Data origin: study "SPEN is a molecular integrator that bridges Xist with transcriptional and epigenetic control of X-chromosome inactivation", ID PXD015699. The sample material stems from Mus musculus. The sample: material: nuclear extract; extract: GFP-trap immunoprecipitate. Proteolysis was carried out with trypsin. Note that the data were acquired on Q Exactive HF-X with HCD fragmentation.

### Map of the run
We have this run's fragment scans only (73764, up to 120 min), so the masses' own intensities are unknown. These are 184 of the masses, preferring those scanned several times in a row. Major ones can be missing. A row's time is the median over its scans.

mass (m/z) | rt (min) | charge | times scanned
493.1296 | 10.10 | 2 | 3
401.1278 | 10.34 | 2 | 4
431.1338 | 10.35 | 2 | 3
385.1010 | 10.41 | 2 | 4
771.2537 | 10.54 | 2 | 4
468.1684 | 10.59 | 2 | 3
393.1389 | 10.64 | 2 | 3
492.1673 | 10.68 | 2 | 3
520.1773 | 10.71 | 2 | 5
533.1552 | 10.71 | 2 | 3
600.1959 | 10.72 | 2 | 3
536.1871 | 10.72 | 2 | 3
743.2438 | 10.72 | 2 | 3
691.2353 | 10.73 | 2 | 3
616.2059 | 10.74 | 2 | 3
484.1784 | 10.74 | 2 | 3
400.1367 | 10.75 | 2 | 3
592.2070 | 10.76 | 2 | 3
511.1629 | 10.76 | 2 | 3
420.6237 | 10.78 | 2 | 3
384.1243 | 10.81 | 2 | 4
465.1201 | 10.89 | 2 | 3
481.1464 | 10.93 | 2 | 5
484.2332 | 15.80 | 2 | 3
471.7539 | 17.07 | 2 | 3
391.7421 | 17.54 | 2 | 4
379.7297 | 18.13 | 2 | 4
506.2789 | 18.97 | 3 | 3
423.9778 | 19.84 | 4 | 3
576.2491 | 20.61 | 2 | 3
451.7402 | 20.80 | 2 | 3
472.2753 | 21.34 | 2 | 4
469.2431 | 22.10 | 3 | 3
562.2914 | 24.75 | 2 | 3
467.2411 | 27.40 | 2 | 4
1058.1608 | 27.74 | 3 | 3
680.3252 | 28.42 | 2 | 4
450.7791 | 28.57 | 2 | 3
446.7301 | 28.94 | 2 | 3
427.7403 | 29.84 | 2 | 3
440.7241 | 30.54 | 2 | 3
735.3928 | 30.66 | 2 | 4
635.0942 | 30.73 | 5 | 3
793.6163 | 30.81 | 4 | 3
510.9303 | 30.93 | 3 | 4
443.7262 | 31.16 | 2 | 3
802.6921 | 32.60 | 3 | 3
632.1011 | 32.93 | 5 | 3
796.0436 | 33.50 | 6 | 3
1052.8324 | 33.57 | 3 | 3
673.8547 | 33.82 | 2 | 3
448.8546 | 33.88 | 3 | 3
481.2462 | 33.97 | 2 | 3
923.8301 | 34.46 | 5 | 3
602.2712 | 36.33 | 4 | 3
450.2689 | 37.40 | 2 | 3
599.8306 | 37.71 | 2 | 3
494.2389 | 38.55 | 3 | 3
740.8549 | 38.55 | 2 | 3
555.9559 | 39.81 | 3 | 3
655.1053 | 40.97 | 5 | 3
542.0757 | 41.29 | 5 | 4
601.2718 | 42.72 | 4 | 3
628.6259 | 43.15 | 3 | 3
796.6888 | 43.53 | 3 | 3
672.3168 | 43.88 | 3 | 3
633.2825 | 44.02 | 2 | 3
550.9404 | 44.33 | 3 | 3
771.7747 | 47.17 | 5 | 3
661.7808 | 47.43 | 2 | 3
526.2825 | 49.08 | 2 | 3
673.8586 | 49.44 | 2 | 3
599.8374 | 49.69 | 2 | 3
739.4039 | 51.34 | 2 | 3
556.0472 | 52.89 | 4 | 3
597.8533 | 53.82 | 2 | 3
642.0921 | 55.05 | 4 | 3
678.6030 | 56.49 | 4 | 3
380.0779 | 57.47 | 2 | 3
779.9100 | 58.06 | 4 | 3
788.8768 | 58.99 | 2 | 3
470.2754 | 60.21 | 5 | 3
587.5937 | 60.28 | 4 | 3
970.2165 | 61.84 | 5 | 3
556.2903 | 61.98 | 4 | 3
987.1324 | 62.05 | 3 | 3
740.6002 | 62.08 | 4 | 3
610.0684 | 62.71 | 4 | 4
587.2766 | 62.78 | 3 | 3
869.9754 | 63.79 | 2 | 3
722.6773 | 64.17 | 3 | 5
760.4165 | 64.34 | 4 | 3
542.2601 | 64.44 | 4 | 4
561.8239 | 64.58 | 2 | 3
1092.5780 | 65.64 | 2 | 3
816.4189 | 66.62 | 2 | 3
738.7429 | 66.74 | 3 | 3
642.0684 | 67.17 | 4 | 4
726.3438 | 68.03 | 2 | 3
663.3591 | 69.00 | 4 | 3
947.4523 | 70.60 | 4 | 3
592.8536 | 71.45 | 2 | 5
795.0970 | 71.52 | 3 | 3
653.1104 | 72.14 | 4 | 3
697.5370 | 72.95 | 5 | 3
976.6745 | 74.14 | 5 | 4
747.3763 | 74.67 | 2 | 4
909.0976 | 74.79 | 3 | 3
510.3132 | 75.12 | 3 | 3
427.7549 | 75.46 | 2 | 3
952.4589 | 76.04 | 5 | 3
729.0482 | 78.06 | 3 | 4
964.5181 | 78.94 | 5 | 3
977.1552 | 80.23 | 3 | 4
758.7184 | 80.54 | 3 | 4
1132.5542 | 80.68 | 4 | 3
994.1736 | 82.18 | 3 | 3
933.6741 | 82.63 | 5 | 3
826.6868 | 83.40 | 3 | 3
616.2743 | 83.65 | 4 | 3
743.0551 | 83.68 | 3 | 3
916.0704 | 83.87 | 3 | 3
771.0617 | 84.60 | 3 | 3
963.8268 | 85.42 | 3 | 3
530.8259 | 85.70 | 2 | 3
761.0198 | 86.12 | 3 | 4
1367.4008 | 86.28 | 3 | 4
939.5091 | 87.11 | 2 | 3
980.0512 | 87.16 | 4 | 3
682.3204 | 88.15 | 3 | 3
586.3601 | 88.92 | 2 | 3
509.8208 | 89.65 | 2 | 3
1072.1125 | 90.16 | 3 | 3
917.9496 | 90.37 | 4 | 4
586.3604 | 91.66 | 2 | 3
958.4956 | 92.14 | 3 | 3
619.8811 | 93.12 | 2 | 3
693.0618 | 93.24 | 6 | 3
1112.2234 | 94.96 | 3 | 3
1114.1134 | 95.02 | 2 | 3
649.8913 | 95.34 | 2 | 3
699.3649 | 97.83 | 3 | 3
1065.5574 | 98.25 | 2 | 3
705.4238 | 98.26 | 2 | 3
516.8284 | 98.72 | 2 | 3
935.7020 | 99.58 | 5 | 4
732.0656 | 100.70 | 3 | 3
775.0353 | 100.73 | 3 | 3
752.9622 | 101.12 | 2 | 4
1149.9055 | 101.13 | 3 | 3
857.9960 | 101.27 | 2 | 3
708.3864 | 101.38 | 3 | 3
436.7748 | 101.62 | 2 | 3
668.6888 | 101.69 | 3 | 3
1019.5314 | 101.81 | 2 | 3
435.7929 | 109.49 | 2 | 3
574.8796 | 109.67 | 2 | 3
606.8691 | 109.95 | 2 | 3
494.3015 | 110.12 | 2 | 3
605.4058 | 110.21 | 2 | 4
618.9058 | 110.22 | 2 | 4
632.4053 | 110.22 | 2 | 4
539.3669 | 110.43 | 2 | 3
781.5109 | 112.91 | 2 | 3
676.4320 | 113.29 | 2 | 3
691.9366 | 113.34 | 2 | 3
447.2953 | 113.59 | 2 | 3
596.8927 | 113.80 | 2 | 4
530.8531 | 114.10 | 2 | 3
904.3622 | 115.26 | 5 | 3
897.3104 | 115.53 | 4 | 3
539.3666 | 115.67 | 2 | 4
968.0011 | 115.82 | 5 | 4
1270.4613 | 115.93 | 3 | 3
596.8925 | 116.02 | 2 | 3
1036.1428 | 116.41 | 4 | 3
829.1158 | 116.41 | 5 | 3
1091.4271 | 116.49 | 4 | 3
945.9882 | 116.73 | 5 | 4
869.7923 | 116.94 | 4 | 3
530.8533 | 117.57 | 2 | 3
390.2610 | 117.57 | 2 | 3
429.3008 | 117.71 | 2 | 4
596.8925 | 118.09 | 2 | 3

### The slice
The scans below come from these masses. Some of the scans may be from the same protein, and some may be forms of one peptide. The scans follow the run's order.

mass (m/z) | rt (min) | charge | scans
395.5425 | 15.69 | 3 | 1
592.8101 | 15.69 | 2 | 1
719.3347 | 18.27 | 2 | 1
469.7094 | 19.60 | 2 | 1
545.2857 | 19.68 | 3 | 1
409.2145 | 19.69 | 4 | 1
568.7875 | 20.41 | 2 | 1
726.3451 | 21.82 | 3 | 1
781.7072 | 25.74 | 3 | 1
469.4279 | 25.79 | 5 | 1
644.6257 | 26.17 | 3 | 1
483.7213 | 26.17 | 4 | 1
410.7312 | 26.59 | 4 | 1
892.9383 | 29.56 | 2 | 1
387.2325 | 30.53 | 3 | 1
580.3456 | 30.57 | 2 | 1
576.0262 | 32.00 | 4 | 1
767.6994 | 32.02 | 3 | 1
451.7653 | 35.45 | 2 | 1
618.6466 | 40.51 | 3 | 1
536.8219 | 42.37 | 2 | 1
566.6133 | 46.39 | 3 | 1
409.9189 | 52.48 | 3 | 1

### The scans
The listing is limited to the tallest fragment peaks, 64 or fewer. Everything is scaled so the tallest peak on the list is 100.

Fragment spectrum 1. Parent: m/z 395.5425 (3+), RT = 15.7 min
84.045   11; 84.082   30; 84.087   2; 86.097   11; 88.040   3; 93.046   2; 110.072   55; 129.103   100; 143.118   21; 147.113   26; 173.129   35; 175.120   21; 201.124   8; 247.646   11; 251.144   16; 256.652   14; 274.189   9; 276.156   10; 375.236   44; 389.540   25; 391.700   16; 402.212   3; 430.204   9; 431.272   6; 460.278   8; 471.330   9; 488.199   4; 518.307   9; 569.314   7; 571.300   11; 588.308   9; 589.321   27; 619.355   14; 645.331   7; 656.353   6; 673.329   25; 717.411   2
Assignment: SGREVSGHTVR, 0.99
From: SAFB-like transcription modulator (Sltm, Q8CH25)
Assigned peaks: 110.072 [imm(H)], 375.236 [y3], 673.329 [b7], 389.540 [prec-H2O³⁺], 175.120 [y1], 256.652 [y4²⁺], 247.646 [y4-H2O²⁺], 84.045 [imm(E-H2O)], 276.156 [y5-H2O²⁺], 430.204 [b4], 274.189 [y2], 645.331 [a7], 569.314 [y5], 656.353 [y6], 402.212 [a4]

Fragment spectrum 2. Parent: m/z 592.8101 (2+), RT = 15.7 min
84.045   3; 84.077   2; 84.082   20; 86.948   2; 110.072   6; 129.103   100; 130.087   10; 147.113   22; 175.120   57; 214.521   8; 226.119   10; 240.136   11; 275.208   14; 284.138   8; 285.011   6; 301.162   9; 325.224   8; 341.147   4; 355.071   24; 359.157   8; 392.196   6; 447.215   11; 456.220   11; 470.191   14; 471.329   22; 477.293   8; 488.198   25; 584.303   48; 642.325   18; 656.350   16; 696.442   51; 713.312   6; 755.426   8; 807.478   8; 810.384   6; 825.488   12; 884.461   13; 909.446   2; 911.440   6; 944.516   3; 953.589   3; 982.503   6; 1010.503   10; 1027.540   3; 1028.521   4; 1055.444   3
Assignment: SGREVSGHTVR, 0.99
From: SAFB-like transcription modulator (Sltm, Q8CH25)
Assigned peaks: 175.120 [y1], 584.303 [prec-NH3²⁺], 656.350 [y6], 884.461 [y8], 456.220 [b9²⁺], 447.215 [b9-H2O²⁺], 1010.503 [b10], 301.162 [b3], 755.426 [y7], 284.138 [b3-NH3], 982.503 [a10], 110.072 [imm(H)], 911.440 [b9], 810.384 [b8], 84.045 [imm(E-H2O)]

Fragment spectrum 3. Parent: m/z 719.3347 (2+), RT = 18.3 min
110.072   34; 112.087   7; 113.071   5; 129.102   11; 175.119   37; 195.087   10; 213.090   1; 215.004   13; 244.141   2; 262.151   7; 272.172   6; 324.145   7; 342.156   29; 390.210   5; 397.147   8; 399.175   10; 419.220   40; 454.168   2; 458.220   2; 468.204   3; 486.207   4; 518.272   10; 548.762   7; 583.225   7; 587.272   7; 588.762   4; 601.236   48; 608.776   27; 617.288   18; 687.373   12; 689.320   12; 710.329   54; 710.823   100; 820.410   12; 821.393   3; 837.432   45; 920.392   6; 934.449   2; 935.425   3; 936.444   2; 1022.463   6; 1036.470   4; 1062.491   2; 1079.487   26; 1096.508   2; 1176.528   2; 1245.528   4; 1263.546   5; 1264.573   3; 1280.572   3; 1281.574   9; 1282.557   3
Assignment: FGHGSDYRQQSR, 0.99
From: SAFB-like transcription modulator (Sltm, Q8CH25)
Assigned peaks: 710.823 [prec-NH3²⁺], 710.329 [prec-H2O²⁺], 601.236 [b6], 837.432 [y6], 419.220 [y6²⁺], 175.119 [y1], 110.072 [imm(H)], 342.156 [b3], 608.776 [y10-NH3²⁺], 1079.487 [y9-NH3], 617.288 [y10²⁺], 820.410 [y6-NH3], 399.175 [b4], 518.272 [y4], 195.087 [int. GH], 397.147 [int. HGSD], 548.762 [y9²⁺], 262.151 [y2], 112.087 [imm(R-NH3)], 324.145 [b3-H2O], 583.225 [b6-H2O], 1022.463 [y8-NH3], 920.392 [b8], 1263.546 [b11], 390.210 [y3], 486.207 [b5], 588.762 [b10²⁺], 1245.528 [b11-H2O], 935.425 [y7-NH3], 468.204 [b5-H2O], 1176.528 [b10], 1096.508 [y9], 934.449 [y7-H2O], 244.141 [y2-H2O]

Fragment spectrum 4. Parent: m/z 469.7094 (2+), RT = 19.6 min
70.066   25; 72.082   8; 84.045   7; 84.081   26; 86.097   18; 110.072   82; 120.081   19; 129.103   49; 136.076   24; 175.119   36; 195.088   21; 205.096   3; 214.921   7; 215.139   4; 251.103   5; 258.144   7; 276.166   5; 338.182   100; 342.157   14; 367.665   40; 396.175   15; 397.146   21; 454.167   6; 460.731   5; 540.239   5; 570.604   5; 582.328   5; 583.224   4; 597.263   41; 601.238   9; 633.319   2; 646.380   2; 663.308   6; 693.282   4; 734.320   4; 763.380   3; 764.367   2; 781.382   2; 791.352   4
Relative to scan 3, the neutral mass is about 499.25 Da lighter. Shared peaks include that scan's b3, b6 and y1. Shifted by that mass, divided by the ion's charge: that scan's y6 to 338.182 (y2 here), y9 to 597.263 (y5 here), y10²⁺ to 367.665 (y6²⁺ here).
Assignment: FGHGSDYR, 0.99
From: SAFB-like transcription modulator (Sltm, Q8CH25)
Assigned peaks: 338.182 [y2], 110.072 [imm(H)], 597.263 [y5], 367.665 [y6²⁺], 175.119 [y1], 136.076 [imm(Y)], 397.146 [int. HGSD], 195.088 [int. GH], 120.081 [imm(F)], 396.175 [y7²⁺], 342.157 [b3], 601.238 [b6], 540.239 [y4], 734.320 [y6], 791.352 [y7], 583.224 [b6-H2O], 205.096 [b2]

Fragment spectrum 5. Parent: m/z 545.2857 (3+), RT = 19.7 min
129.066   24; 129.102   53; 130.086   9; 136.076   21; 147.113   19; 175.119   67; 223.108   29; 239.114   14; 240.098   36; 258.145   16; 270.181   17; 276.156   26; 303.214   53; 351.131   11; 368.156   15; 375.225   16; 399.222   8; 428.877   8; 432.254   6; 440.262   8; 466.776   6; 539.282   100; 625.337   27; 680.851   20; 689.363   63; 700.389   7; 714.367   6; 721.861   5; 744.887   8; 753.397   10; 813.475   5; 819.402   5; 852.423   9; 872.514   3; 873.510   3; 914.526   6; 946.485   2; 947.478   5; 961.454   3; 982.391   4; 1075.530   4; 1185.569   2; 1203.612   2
Assignment: QQQQLRYEQEKR, 0.99
From: SAFB-like transcription modulator (Sltm, Q8CH25)
Assigned peaks: 539.282 [prec-H2O³⁺], 175.119 [y1], 689.363 [y5], 303.214 [y2], 240.098 [b2-NH3], 625.337 [y9²⁺], 136.076 [imm(Y)], 680.851 [y10-NH3²⁺], 258.145 [int. EK], 368.156 [b3-NH3], 239.114 [b2-H2O], 753.397 [y11²⁺], 852.423 [y6], 744.887 [y11-NH3²⁺], 432.254 [y3], 721.861 [b11-NH3²⁺], 1185.569 [b9-NH3]

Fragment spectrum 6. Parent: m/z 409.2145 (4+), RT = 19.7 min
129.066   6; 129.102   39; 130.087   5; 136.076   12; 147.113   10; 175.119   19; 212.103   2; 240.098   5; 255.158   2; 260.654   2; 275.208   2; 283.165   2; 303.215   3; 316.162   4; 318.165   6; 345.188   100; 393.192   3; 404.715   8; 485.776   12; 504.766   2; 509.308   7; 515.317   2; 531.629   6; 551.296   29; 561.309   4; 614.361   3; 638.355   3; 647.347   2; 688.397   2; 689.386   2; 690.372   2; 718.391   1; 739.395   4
Assignment: QQQQLRYEQEKR, 0.90
From: SAFB-like transcription modulator (Sltm, Q8CH25)
Assigned peaks: 345.188 [y5²⁺], 175.119 [y1], 136.076 [imm(Y)], 404.715 [prec-H2O⁴⁺], 240.098 [b2-NH3], 561.309 [y8²⁺], 303.215 [y2], 504.766 [y7²⁺]

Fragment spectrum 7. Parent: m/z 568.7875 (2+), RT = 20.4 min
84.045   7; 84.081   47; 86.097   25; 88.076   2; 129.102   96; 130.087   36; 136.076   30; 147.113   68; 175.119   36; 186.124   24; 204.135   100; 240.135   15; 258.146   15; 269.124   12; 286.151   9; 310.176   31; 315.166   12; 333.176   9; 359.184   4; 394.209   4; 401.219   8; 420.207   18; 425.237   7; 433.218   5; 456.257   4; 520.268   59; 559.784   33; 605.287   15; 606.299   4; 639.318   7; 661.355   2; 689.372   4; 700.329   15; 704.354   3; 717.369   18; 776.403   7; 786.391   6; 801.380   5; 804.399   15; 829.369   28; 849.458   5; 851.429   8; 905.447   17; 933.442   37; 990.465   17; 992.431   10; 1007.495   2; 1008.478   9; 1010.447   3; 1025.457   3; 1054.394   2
Assignment: ERFVGQSEGK, 0.99
From: SAFB-like transcription modulator (Sltm, Q8CH25)
Assigned peaks: 204.135 [y2], 129.102 [y1-H2O], 147.113 [y1], 84.081 [imm(K-NH3)], 933.442 [b8], 130.087 [y1-NH3], 559.784 [prec-H2O²⁺], 186.124 [y2-H2O], 420.207 [y4], 717.369 [b6], 905.447 [a8], 990.465 [b9], 804.399 [b7], 605.287 [y6], 700.329 [b6-NH3], 315.166 [y3-H2O], 269.124 [b2-NH3], 286.151 [b2], 333.176 [y3], 851.429 [y8], 84.045 [imm(E-H2O)], 776.403 [a7], 786.391 [b7-H2O], 433.218 [b3], 689.372 [a6], 359.184 [b6²⁺], 704.354 [y7]

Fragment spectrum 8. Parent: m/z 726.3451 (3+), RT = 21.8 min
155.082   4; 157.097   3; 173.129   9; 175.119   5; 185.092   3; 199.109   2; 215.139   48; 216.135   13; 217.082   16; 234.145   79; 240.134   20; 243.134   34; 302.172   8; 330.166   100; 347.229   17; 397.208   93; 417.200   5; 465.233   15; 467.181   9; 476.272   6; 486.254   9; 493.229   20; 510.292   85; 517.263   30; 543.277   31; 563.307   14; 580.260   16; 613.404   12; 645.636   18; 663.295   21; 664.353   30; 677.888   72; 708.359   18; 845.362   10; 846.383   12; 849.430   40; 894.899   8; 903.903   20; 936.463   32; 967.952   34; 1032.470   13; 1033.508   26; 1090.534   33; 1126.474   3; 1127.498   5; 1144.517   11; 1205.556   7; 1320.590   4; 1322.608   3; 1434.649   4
Assignment: IEKDEKNDDGPSGQTSESLK, 0.98
From: SAFB-like transcription modulator (Sltm, Q8CH25)
Assigned peaks: 330.166 [int. ESL], 215.139 [a2], 849.430 [y8], 243.134 [b2], 967.952 [y18²⁺], 1090.534 [y11], 936.463 [y9], 517.263 [y10²⁺], 664.353 [y6], 1033.508 [y10], 903.903 [y17²⁺], 645.636 [y18³⁺], 347.229 [y3], 563.307 [y5], 1032.470 [y19²⁺], 846.383 [y16²⁺], 1144.517 [b10], 486.254 [b4], 894.899 [y17-H2O²⁺], 1205.556 [y12], 476.272 [y4], 417.200 [int. SESL], 1127.498 [b10-NH3], 1320.590 [y13], 1434.649 [y14]

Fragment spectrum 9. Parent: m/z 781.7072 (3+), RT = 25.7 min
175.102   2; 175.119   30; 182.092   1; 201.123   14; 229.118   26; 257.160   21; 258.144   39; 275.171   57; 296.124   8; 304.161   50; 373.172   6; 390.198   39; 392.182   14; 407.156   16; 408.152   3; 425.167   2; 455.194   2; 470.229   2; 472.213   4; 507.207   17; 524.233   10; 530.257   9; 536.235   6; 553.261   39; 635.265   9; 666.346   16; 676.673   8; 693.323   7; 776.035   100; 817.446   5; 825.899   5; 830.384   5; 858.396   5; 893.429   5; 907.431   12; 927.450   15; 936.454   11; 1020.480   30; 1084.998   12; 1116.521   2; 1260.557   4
Assignment: EGERGVIADRGSGTQHYPEER, 0.99
From: SAFB-like transcription modulator (Sltm, Q8CH25)
Assigned peaks: 776.035 [prec-NH3³⁺], 304.161 [y2], 175.119 [y1], 1020.480 [b19²⁺], 927.450 [b9], 1084.998 [b20²⁺], 907.431 [b17²⁺], 936.454 [y17²⁺], 530.257 [y4], 676.673 [y18³⁺], 693.323 [y5], 825.899 [b16²⁺], 830.384 [y6], 472.213 [b4], 1260.557 [y11], 455.194 [b4-NH3]

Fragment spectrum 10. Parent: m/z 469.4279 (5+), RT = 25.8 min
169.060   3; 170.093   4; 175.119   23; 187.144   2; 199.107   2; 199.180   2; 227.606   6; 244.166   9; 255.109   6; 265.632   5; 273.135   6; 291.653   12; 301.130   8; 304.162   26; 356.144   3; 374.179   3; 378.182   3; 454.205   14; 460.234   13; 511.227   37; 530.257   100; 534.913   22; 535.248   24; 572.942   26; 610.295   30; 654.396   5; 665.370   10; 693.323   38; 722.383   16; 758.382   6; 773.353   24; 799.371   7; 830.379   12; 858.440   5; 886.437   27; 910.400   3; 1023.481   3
Same neutral mass as scan 9, in a different charge state and at about the same time. Recurring here: scan 9's y1, y2, y4, y5 and y6.
Assignment: EGERGVIADRGSGTQHYPEER, 0.90
From: SAFB-like transcription modulator (Sltm, Q8CH25)
Assigned peaks: 530.257 [y4], 693.323 [y5], 610.295 [b6-H2O], 304.162 [y2], 535.248 [y14³⁺+i], 175.119 [y1], 534.913 [y14³⁺], 454.205 [b4-H2O], 830.379 [y6], 301.130 [int. HY], 273.135 [int. HY-CO], 227.606 [b4-H2O²⁺], 265.632 [y4²⁺], 169.060 [b2-H2O], 356.144 [int. PEE]

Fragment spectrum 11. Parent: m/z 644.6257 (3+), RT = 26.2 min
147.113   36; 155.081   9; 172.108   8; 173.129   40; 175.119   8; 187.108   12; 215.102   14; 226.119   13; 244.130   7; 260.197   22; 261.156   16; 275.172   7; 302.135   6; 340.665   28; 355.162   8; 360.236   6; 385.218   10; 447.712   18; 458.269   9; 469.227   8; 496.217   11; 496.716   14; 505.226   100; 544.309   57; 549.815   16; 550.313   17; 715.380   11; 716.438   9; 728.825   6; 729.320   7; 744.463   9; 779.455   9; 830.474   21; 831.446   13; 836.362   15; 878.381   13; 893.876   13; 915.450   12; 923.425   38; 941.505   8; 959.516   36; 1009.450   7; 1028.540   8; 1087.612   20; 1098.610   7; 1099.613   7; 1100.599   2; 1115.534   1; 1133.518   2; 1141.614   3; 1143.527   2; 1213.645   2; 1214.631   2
Assignment: DVDHRRDDPYWSENK, 0.90
From: SAFB-like transcription modulator (Sltm, Q8CH25)
Assigned peaks: 505.226 [b8²⁺], 923.425 [y7], 147.113 [y1], 447.712 [b7²⁺], 261.156 [y2], 836.362 [b13²⁺], 215.102 [b2], 496.716 [b8-NH3²⁺], 187.108 [a2], 496.217 [b8-H2O²⁺], 1009.450 [b8], 244.130 [y2-NH3], 302.135 [a3]
Another precursor seems to contribute: SIKENSNAAIIK/2 at m/z 644.37, with 260.197 [y2], 830.474 [y8], 915.450 [b9], 959.516 [y9], 1028.540 [b10], 1087.612 [y10], 1141.614 [b11]

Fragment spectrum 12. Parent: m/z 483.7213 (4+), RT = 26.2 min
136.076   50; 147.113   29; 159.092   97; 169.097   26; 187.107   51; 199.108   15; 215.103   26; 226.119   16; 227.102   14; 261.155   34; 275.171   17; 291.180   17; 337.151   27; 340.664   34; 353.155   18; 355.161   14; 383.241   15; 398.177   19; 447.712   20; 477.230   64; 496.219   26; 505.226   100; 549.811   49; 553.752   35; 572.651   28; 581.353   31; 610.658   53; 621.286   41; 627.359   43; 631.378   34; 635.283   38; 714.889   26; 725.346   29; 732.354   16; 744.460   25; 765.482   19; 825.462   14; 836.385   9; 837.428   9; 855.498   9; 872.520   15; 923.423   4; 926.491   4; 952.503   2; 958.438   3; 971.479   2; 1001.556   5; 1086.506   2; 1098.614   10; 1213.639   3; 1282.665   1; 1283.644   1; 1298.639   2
The same neutral mass as scan 11, in a different charge state and at about the same time. The peaks in common include scan 11's b2, b7²⁺, b8²⁺, y1, y2 and y7.
Assignment: DVDHRRDDPYWSENK, 0.99
From: SAFB-like transcription modulator (Sltm, Q8CH25)
Assigned peaks: 505.226 [b8²⁺], 159.092 [imm(W)], 477.230 [y4], 187.107 [a2], 136.076 [imm(Y)], 635.283 [b10²⁺], 553.752 [b9²⁺], 261.155 [y2], 147.113 [y1], 337.151 [b8³⁺], 496.219 [b8-H2O²⁺], 215.103 [b2], 447.712 [b7²⁺], 923.423 [y7]

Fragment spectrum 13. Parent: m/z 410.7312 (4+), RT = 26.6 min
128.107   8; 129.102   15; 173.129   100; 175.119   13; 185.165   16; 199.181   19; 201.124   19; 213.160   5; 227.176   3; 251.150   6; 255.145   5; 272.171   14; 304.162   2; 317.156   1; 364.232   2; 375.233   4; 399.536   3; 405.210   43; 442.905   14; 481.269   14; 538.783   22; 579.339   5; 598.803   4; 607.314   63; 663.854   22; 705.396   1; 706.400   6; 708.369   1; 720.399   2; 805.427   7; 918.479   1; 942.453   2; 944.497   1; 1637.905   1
Assignment: TVILHDRPEVAHPR, 0.99
From: SAFB-like transcription modulator (Sltm, Q8CH25)
Assigned peaks: 173.129 [a2], 607.314 [y10²⁺], 405.210 [y10³⁺], 663.854 [y11²⁺], 538.783 [y9²⁺], 199.181 [int. IL-CO], 201.124 [b2], 185.165 [int. VI-CO], 481.269 [y8²⁺], 442.905 [y11³⁺], 272.171 [y2], 175.119 [y1], 805.427 [y7], 251.150 [int. LH], 579.339 [y5], 255.145 [y2-NH3], 213.160 [int. VI], 598.803 [y10-NH3²⁺], 227.176 [int. IL], 364.232 [int. ILH], 720.399 [y12²⁺], 944.497 [y8-NH3], 708.369 [y6]

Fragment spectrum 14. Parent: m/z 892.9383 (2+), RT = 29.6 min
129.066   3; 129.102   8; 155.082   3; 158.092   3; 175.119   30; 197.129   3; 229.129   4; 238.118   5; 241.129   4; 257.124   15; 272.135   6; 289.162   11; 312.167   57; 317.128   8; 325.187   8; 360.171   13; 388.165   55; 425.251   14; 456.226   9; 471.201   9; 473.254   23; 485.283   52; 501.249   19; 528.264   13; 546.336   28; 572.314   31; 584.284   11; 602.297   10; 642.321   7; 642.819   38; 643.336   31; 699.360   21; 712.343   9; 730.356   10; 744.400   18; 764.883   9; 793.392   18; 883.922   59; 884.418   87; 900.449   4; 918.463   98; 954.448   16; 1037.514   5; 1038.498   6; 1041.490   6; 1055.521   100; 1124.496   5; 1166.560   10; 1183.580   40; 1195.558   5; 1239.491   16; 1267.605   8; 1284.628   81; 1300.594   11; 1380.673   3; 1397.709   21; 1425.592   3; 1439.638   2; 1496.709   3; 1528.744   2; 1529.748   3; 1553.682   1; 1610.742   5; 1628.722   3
Assignment: AGAGMITQHSSTASPVNR, 0.99
From: SAFB-like transcription modulator (Sltm, Q8CH25)
Assigned peaks: 1055.521 [y10], 918.463 [y9], 884.418 [prec-NH3²⁺], 1284.628 [y12], 388.165 [b5], 485.283 [y4], 1183.580 [y11], 642.819 [y12²⁺], 572.314 [y5], 175.119 [y1], 473.254 [a6], 699.360 [y13²⁺], 1397.709 [y13], 501.249 [b6], 744.400 [y7], 793.392 [y15²⁺], 954.448 [b10], 257.124 [b4], 528.264 [y10²⁺], 360.171 [a5], 584.284 [b7-H2O], 289.162 [y2], 1300.594 [b14], 730.356 [b8], 602.297 [b7], 1166.560 [y11-NH3], 712.343 [b8-H2O], 764.883 [y14²⁺], 1267.605 [y12-NH3], 317.128 [int. GAGM], 1038.498 [y10-NH3], 272.135 [y2-NH3], 1037.514 [y10-H2O], 1195.558 [b13-H2O], 229.129 [a4], 900.449 [y9-H2O], 129.066 [b2], 197.129 [int. PV], 158.092 [y1-NH3], 1496.709 [b16], 1529.748 [y14+i], 1528.744 [y14]

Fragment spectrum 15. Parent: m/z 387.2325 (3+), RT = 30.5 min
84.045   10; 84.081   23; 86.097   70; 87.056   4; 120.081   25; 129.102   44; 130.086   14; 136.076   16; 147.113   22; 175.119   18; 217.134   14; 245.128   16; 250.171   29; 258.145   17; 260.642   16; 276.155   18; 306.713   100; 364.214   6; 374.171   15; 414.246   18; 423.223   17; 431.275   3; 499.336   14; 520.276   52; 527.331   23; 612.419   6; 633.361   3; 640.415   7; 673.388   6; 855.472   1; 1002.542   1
Assignment: RKEILPFEK, 0.99
From: SAFB-like transcription modulator (Sltm, Q8CH25)
Assigned peaks: 86.097 [imm(L/I)], 520.276 [y4], 129.102 [y1-H2O], 120.081 [imm(F)], 84.081 [imm(K-NH3)], 527.331 [b4], 147.113 [y1], 414.246 [b3], 276.155 [y2], 423.223 [y3], 258.145 [y2-H2O], 260.642 [y4²⁺], 245.128 [int. PF], 374.171 [int. PFE], 130.086 [y1-NH3], 217.134 [int. PF-CO], 499.336 [a4], 84.045 [imm(E-H2O)], 640.415 [b5], 612.419 [a5], 633.361 [y5]

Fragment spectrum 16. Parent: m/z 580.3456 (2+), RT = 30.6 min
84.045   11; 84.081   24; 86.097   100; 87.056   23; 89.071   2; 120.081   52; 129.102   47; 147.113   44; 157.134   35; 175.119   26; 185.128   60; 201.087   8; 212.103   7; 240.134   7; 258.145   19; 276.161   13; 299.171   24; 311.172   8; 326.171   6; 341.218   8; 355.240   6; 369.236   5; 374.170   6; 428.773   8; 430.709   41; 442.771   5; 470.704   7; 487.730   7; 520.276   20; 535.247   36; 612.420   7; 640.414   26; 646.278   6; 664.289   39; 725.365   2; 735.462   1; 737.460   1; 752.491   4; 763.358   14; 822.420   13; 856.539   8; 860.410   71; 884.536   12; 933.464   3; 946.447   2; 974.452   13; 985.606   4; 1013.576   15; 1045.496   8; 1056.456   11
The same neutral mass as scan 15, at another charge and at about the same time. The peaks in common include scan 15's b5, y1 and y4.
Assignment: RKEILPFEK, 0.95
From: SAFB-like transcription modulator (Sltm, Q8CH25)
Assigned peaks: 86.097 [imm(L/I)], 120.081 [imm(F)], 129.102 [y1-H2O], 147.113 [y1], 640.414 [b5], 84.081 [imm(K-NH3)], 520.276 [y4], 258.145 [y2-H2O], 1013.576 [b8], 884.536 [b7], 84.045 [imm(E-H2O)], 856.539 [a7], 612.420 [a5], 374.170 [int. PFE], 369.236 [b6²⁺], 442.771 [b7²⁺], 737.460 [b6]

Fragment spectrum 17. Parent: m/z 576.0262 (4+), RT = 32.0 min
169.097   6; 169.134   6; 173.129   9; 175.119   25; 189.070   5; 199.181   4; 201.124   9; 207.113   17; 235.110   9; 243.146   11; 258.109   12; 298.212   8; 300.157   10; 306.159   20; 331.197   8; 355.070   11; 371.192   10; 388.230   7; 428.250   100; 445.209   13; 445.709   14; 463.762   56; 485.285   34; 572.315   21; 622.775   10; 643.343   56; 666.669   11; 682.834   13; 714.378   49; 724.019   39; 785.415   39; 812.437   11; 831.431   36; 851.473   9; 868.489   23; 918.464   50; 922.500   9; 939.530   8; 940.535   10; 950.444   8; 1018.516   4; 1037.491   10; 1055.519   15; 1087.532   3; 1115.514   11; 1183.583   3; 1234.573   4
Compared with scan 14, this peptide measures about 516.21 Da heavier. Recurring here: that scan's y1, y4, y5, y9, y10 and y11.
Assignment: MGDGRAGAGMITQHSSTASPVNR, 0.99
From: SAFB-like transcription modulator (Sltm, Q8CH25)
Assigned peaks: 918.464 [y9], 724.019 [y22³⁺], 831.431 [y8], 485.285 [y4], 175.119 [y1], 572.315 [y5], 1055.519 [y10], 666.669 [y20³⁺], 243.146 [y4²⁺], 388.230 [y3], 189.070 [b2], 1183.583 [y11]
Another precursor seems to contribute: AGELKVVNGAAASQPPSK/3 at m/z 575.32, with 258.109 [b3], 331.197 [y3], 371.192 [b4], 428.250 [y4], 643.343 [y6], 714.378 [y7], 785.415 [y8], 868.489 [b9], 939.530 [b10]

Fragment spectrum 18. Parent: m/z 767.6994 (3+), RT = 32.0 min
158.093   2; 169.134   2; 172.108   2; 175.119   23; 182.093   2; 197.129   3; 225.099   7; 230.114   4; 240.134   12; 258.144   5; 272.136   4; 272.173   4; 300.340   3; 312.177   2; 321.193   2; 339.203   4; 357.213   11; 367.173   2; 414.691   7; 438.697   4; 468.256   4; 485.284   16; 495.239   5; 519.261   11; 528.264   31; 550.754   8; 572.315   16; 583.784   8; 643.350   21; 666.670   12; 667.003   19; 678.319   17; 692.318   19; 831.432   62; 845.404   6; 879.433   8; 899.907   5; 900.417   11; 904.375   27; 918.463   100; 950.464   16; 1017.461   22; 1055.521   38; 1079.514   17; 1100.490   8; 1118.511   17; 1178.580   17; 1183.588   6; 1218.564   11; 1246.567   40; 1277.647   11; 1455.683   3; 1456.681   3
The same neutral mass as scan 17, in a different charge state and at about the same time. The peaks in common include that scan's y1, y4, y5, y8, y9, y10, y11 and y20³⁺.
Assignment: MGDGRAGAGMITQHSSTASPVNR, 0.90
From: SAFB-like transcription modulator (Sltm, Q8CH25)
Assigned peaks: 918.463 [y9], 831.432 [y8], 1246.567 [b13], 1055.521 [y10], 528.264 [y10²⁺], 904.375 [b10], 175.119 [y1], 1017.461 [b11], 643.350 [y6], 667.003 [y20³⁺+i], 692.318 [b14²⁺], 1118.511 [b12], 485.284 [y4], 572.315 [y5], 666.670 [y20³⁺], 1218.564 [a13], 519.261 [y10-H2O²⁺], 900.417 [b19-H2O²⁺+i], 1100.490 [b12-H2O], 550.754 [b12-H2O²⁺], 583.784 [y11-NH3²⁺], 225.099 [int. HS], 1183.588 [y11], 899.907 [b19-H2O²⁺], 230.114 [int. TQ], 468.256 [y4-NH3], 272.136 [y2-NH3], 197.129 [int. PV], 367.173 [int. TQH], 158.093 [y1-NH3], 169.134 [int. PV-CO]

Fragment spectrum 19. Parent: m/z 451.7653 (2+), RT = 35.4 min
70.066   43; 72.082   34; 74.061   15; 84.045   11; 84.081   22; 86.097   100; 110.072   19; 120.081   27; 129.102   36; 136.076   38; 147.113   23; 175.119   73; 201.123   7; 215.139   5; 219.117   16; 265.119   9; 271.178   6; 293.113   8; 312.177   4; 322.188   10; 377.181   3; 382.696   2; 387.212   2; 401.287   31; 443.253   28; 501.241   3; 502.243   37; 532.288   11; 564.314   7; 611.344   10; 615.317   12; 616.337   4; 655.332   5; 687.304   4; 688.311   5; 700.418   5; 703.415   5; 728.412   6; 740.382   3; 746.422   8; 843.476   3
Assignment: RMVDILR, 0.98
From: Programmed cell death protein 7 (Pdcd7, Q9WTY1)
Assigned peaks: 86.097 [imm(L/I)], 175.119 [y1], 502.243 [b4], 72.082 [imm(V)], 401.287 [y3], 443.253 [prec-NH3²⁺], 746.422 [y6], 728.412 [b6], 271.178 [y2-NH3], 700.418 [a6]

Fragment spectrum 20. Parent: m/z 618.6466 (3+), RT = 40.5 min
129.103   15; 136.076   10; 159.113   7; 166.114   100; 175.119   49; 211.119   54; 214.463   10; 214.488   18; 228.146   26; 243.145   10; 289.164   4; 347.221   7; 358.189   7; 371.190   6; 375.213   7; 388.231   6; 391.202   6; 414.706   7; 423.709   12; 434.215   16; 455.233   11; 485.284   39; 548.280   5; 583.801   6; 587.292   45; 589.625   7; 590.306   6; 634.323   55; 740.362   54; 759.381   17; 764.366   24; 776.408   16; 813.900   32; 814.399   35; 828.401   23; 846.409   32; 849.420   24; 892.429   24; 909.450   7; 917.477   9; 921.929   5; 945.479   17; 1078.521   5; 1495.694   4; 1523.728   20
Assignment: ARFPDTASVQSSFERR, 0.99
From: SAFB-like transcription modulator (Sltm, Q8CH25)
Assigned peaks: 166.114 [y2²⁺], 634.323 [y11²⁺], 211.119 [b2-NH3], 740.362 [y13²⁺], 175.119 [y1], 587.292 [b5], 814.399 [y14²⁺+i], 846.409 [b8], 813.900 [y14²⁺], 228.146 [b2], 892.429 [y7-NH3], 764.366 [y6-NH3], 828.401 [b8-H2O], 1523.728 [b14], 945.479 [b9], 759.381 [b7], 423.709 [b8²⁺], 455.233 [y7²⁺], 347.221 [a3], 375.213 [b3], 414.706 [b8-H2O²⁺], 358.189 [b3-NH3], 909.450 [y7], 371.190 [b7-H2O²⁺], 590.306 [y4-NH3], 391.202 [y6²⁺], 583.801 [y10²⁺], 548.280 [y9²⁺], 1078.521 [y9-NH3]

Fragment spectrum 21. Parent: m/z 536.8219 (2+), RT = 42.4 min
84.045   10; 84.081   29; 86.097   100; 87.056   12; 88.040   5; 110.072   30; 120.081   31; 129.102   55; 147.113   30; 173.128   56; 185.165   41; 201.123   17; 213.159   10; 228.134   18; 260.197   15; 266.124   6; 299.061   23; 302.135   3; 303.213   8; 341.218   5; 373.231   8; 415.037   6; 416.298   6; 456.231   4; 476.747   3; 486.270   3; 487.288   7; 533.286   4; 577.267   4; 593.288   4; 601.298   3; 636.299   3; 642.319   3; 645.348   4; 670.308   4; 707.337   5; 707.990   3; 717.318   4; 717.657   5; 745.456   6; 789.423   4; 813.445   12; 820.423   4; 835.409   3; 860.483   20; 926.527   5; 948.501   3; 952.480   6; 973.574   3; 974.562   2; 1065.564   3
Assignment: VIDLRSELK, 0.98
From: SAFB-like transcription modulator (Sltm, Q8CH25)
Assigned peaks: 86.097 [imm(L/I)], 129.102 [y1-H2O], 185.165 [a2], 147.113 [y1], 84.081 [imm(K-NH3)], 860.483 [y7], 260.197 [y2], 813.445 [b7], 84.045 [imm(E-H2O)], 213.159 [b2], 373.231 [y6²⁺], 487.288 [y8²⁺], 745.456 [y6], 88.040 [imm(D)], 926.527 [b8], 973.574 [y8], 486.270 [int. LRSE]

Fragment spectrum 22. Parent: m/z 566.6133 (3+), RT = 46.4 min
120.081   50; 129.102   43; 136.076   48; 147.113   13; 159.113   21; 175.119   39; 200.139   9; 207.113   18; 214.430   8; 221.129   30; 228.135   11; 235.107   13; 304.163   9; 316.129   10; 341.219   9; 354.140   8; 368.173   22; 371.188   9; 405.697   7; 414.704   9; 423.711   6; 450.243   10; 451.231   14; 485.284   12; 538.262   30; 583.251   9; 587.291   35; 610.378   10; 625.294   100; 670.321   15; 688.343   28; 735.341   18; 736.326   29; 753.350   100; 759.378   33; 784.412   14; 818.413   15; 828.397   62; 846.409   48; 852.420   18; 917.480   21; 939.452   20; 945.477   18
Relative to scan 20, this peptide measures about 156.10 Da lighter. Recurring here: scan 20's b5, b7, b8, b8²⁺, b9 and y1. Moved by the same mass: scan 20's y7 to 753.350 (y6 here).
Assignment: ARFPDTASVQSSFER, 0.99
From: SAFB-like transcription modulator (Sltm, Q8CH25)
Assigned peaks: 753.350 [y6], 625.294 [y5], 828.397 [b8-H2O], 120.081 [imm(F)], 846.409 [b8], 175.119 [y1], 587.291 [b5], 759.378 [b7], 538.262 [y4], 736.326 [y6-NH3], 688.343 [b6], 368.173 [y6-H2O²⁺], 917.480 [a9], 939.452 [y8], 207.113 [int. SF-CO], 945.477 [b9], 735.341 [y6-H2O], 852.420 [y7], 818.413 [a8], 451.231 [y3], 235.107 [int. SF], 228.135 [int. VQ], 371.188 [b7-H2O²⁺], 414.704 [b8-H2O²⁺], 200.139 [int. VQ-CO], 304.163 [y2], 423.711 [b8²⁺]

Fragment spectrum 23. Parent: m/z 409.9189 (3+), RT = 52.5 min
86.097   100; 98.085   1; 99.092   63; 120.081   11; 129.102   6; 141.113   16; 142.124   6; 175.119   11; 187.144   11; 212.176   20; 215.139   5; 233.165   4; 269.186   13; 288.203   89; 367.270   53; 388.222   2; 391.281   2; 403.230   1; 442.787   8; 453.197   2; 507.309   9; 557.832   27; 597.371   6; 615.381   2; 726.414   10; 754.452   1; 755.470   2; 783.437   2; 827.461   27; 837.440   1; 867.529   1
Assignment: ITELRVIDLR, 0.99
From: SAFB-like transcription modulator (Sltm, Q8CH25)
Assigned peaks: 86.097 [imm(L/I)], 288.203 [y2], 557.832 [y9²⁺], 187.144 [a2], 175.119 [y1], 507.309 [y8²⁺], 442.787 [y7²⁺], 597.371 [y5-H2O], 215.139 [b2], 615.381 [y5], 403.230 [y3], 754.452 [y6-NH3]

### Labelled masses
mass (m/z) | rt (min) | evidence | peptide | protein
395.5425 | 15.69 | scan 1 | SGREVSGHTVR | Sltm
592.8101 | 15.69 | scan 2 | SGREVSGHTVR | Sltm
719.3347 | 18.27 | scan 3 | FGHGSDYRQQSR | Sltm
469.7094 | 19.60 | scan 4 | FGHGSDYR | Sltm
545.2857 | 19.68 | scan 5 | QQQQLRYEQEKR | Sltm
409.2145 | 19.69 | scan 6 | QQQQLRYEQEKR | Sltm
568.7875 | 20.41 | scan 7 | ERFVGQSEGK | Sltm
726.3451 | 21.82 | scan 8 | IEKDEKNDDGPSGQTSESLK | Sltm
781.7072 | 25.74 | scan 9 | EGERGVIADRGSGTQHYPEER | Sltm
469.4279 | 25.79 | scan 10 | EGERGVIADRGSGTQHYPEER | Sltm
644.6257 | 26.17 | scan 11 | DVDHRRDDPYWSENK | Sltm
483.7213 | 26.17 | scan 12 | DVDHRRDDPYWSENK | Sltm
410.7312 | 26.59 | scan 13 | TVILHDRPEVAHPR | Sltm
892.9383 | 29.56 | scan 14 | AGAGMITQHSSTASPVNR | Sltm
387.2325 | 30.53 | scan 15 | RKEILPFEK | Sltm
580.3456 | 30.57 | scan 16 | RKEILPFEK | Sltm
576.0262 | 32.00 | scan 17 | MGDGRAGAGMITQHSSTASPVNR | Sltm
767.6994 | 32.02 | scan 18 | MGDGRAGAGMITQHSSTASPVNR | Sltm
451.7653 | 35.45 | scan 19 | RMVDILR | Pdcd7
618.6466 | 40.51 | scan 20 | ARFPDTASVQSSFERR | Sltm
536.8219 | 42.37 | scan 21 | VIDLRSELK | Sltm
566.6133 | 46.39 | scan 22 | ARFPDTASVQSSFER | Sltm
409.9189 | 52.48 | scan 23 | ITELRVIDLR | Sltm

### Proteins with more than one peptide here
- Scans 1, 2, 3, 4, 5, 6, 7, 8, 9, 10, 11, 12, 13, 14, 15, 16, 17, 18, 20, 21, 22 and 23: 16 peptides of SAFB-like transcription modulator (Sltm, Q8CH25). These scans cover residues 22-35, 521-540, 600-608, 711-722, 730-744, 754-765, 775-800, 852-865, 901-911, 928-948 and 981-1003 of its 1031 residues.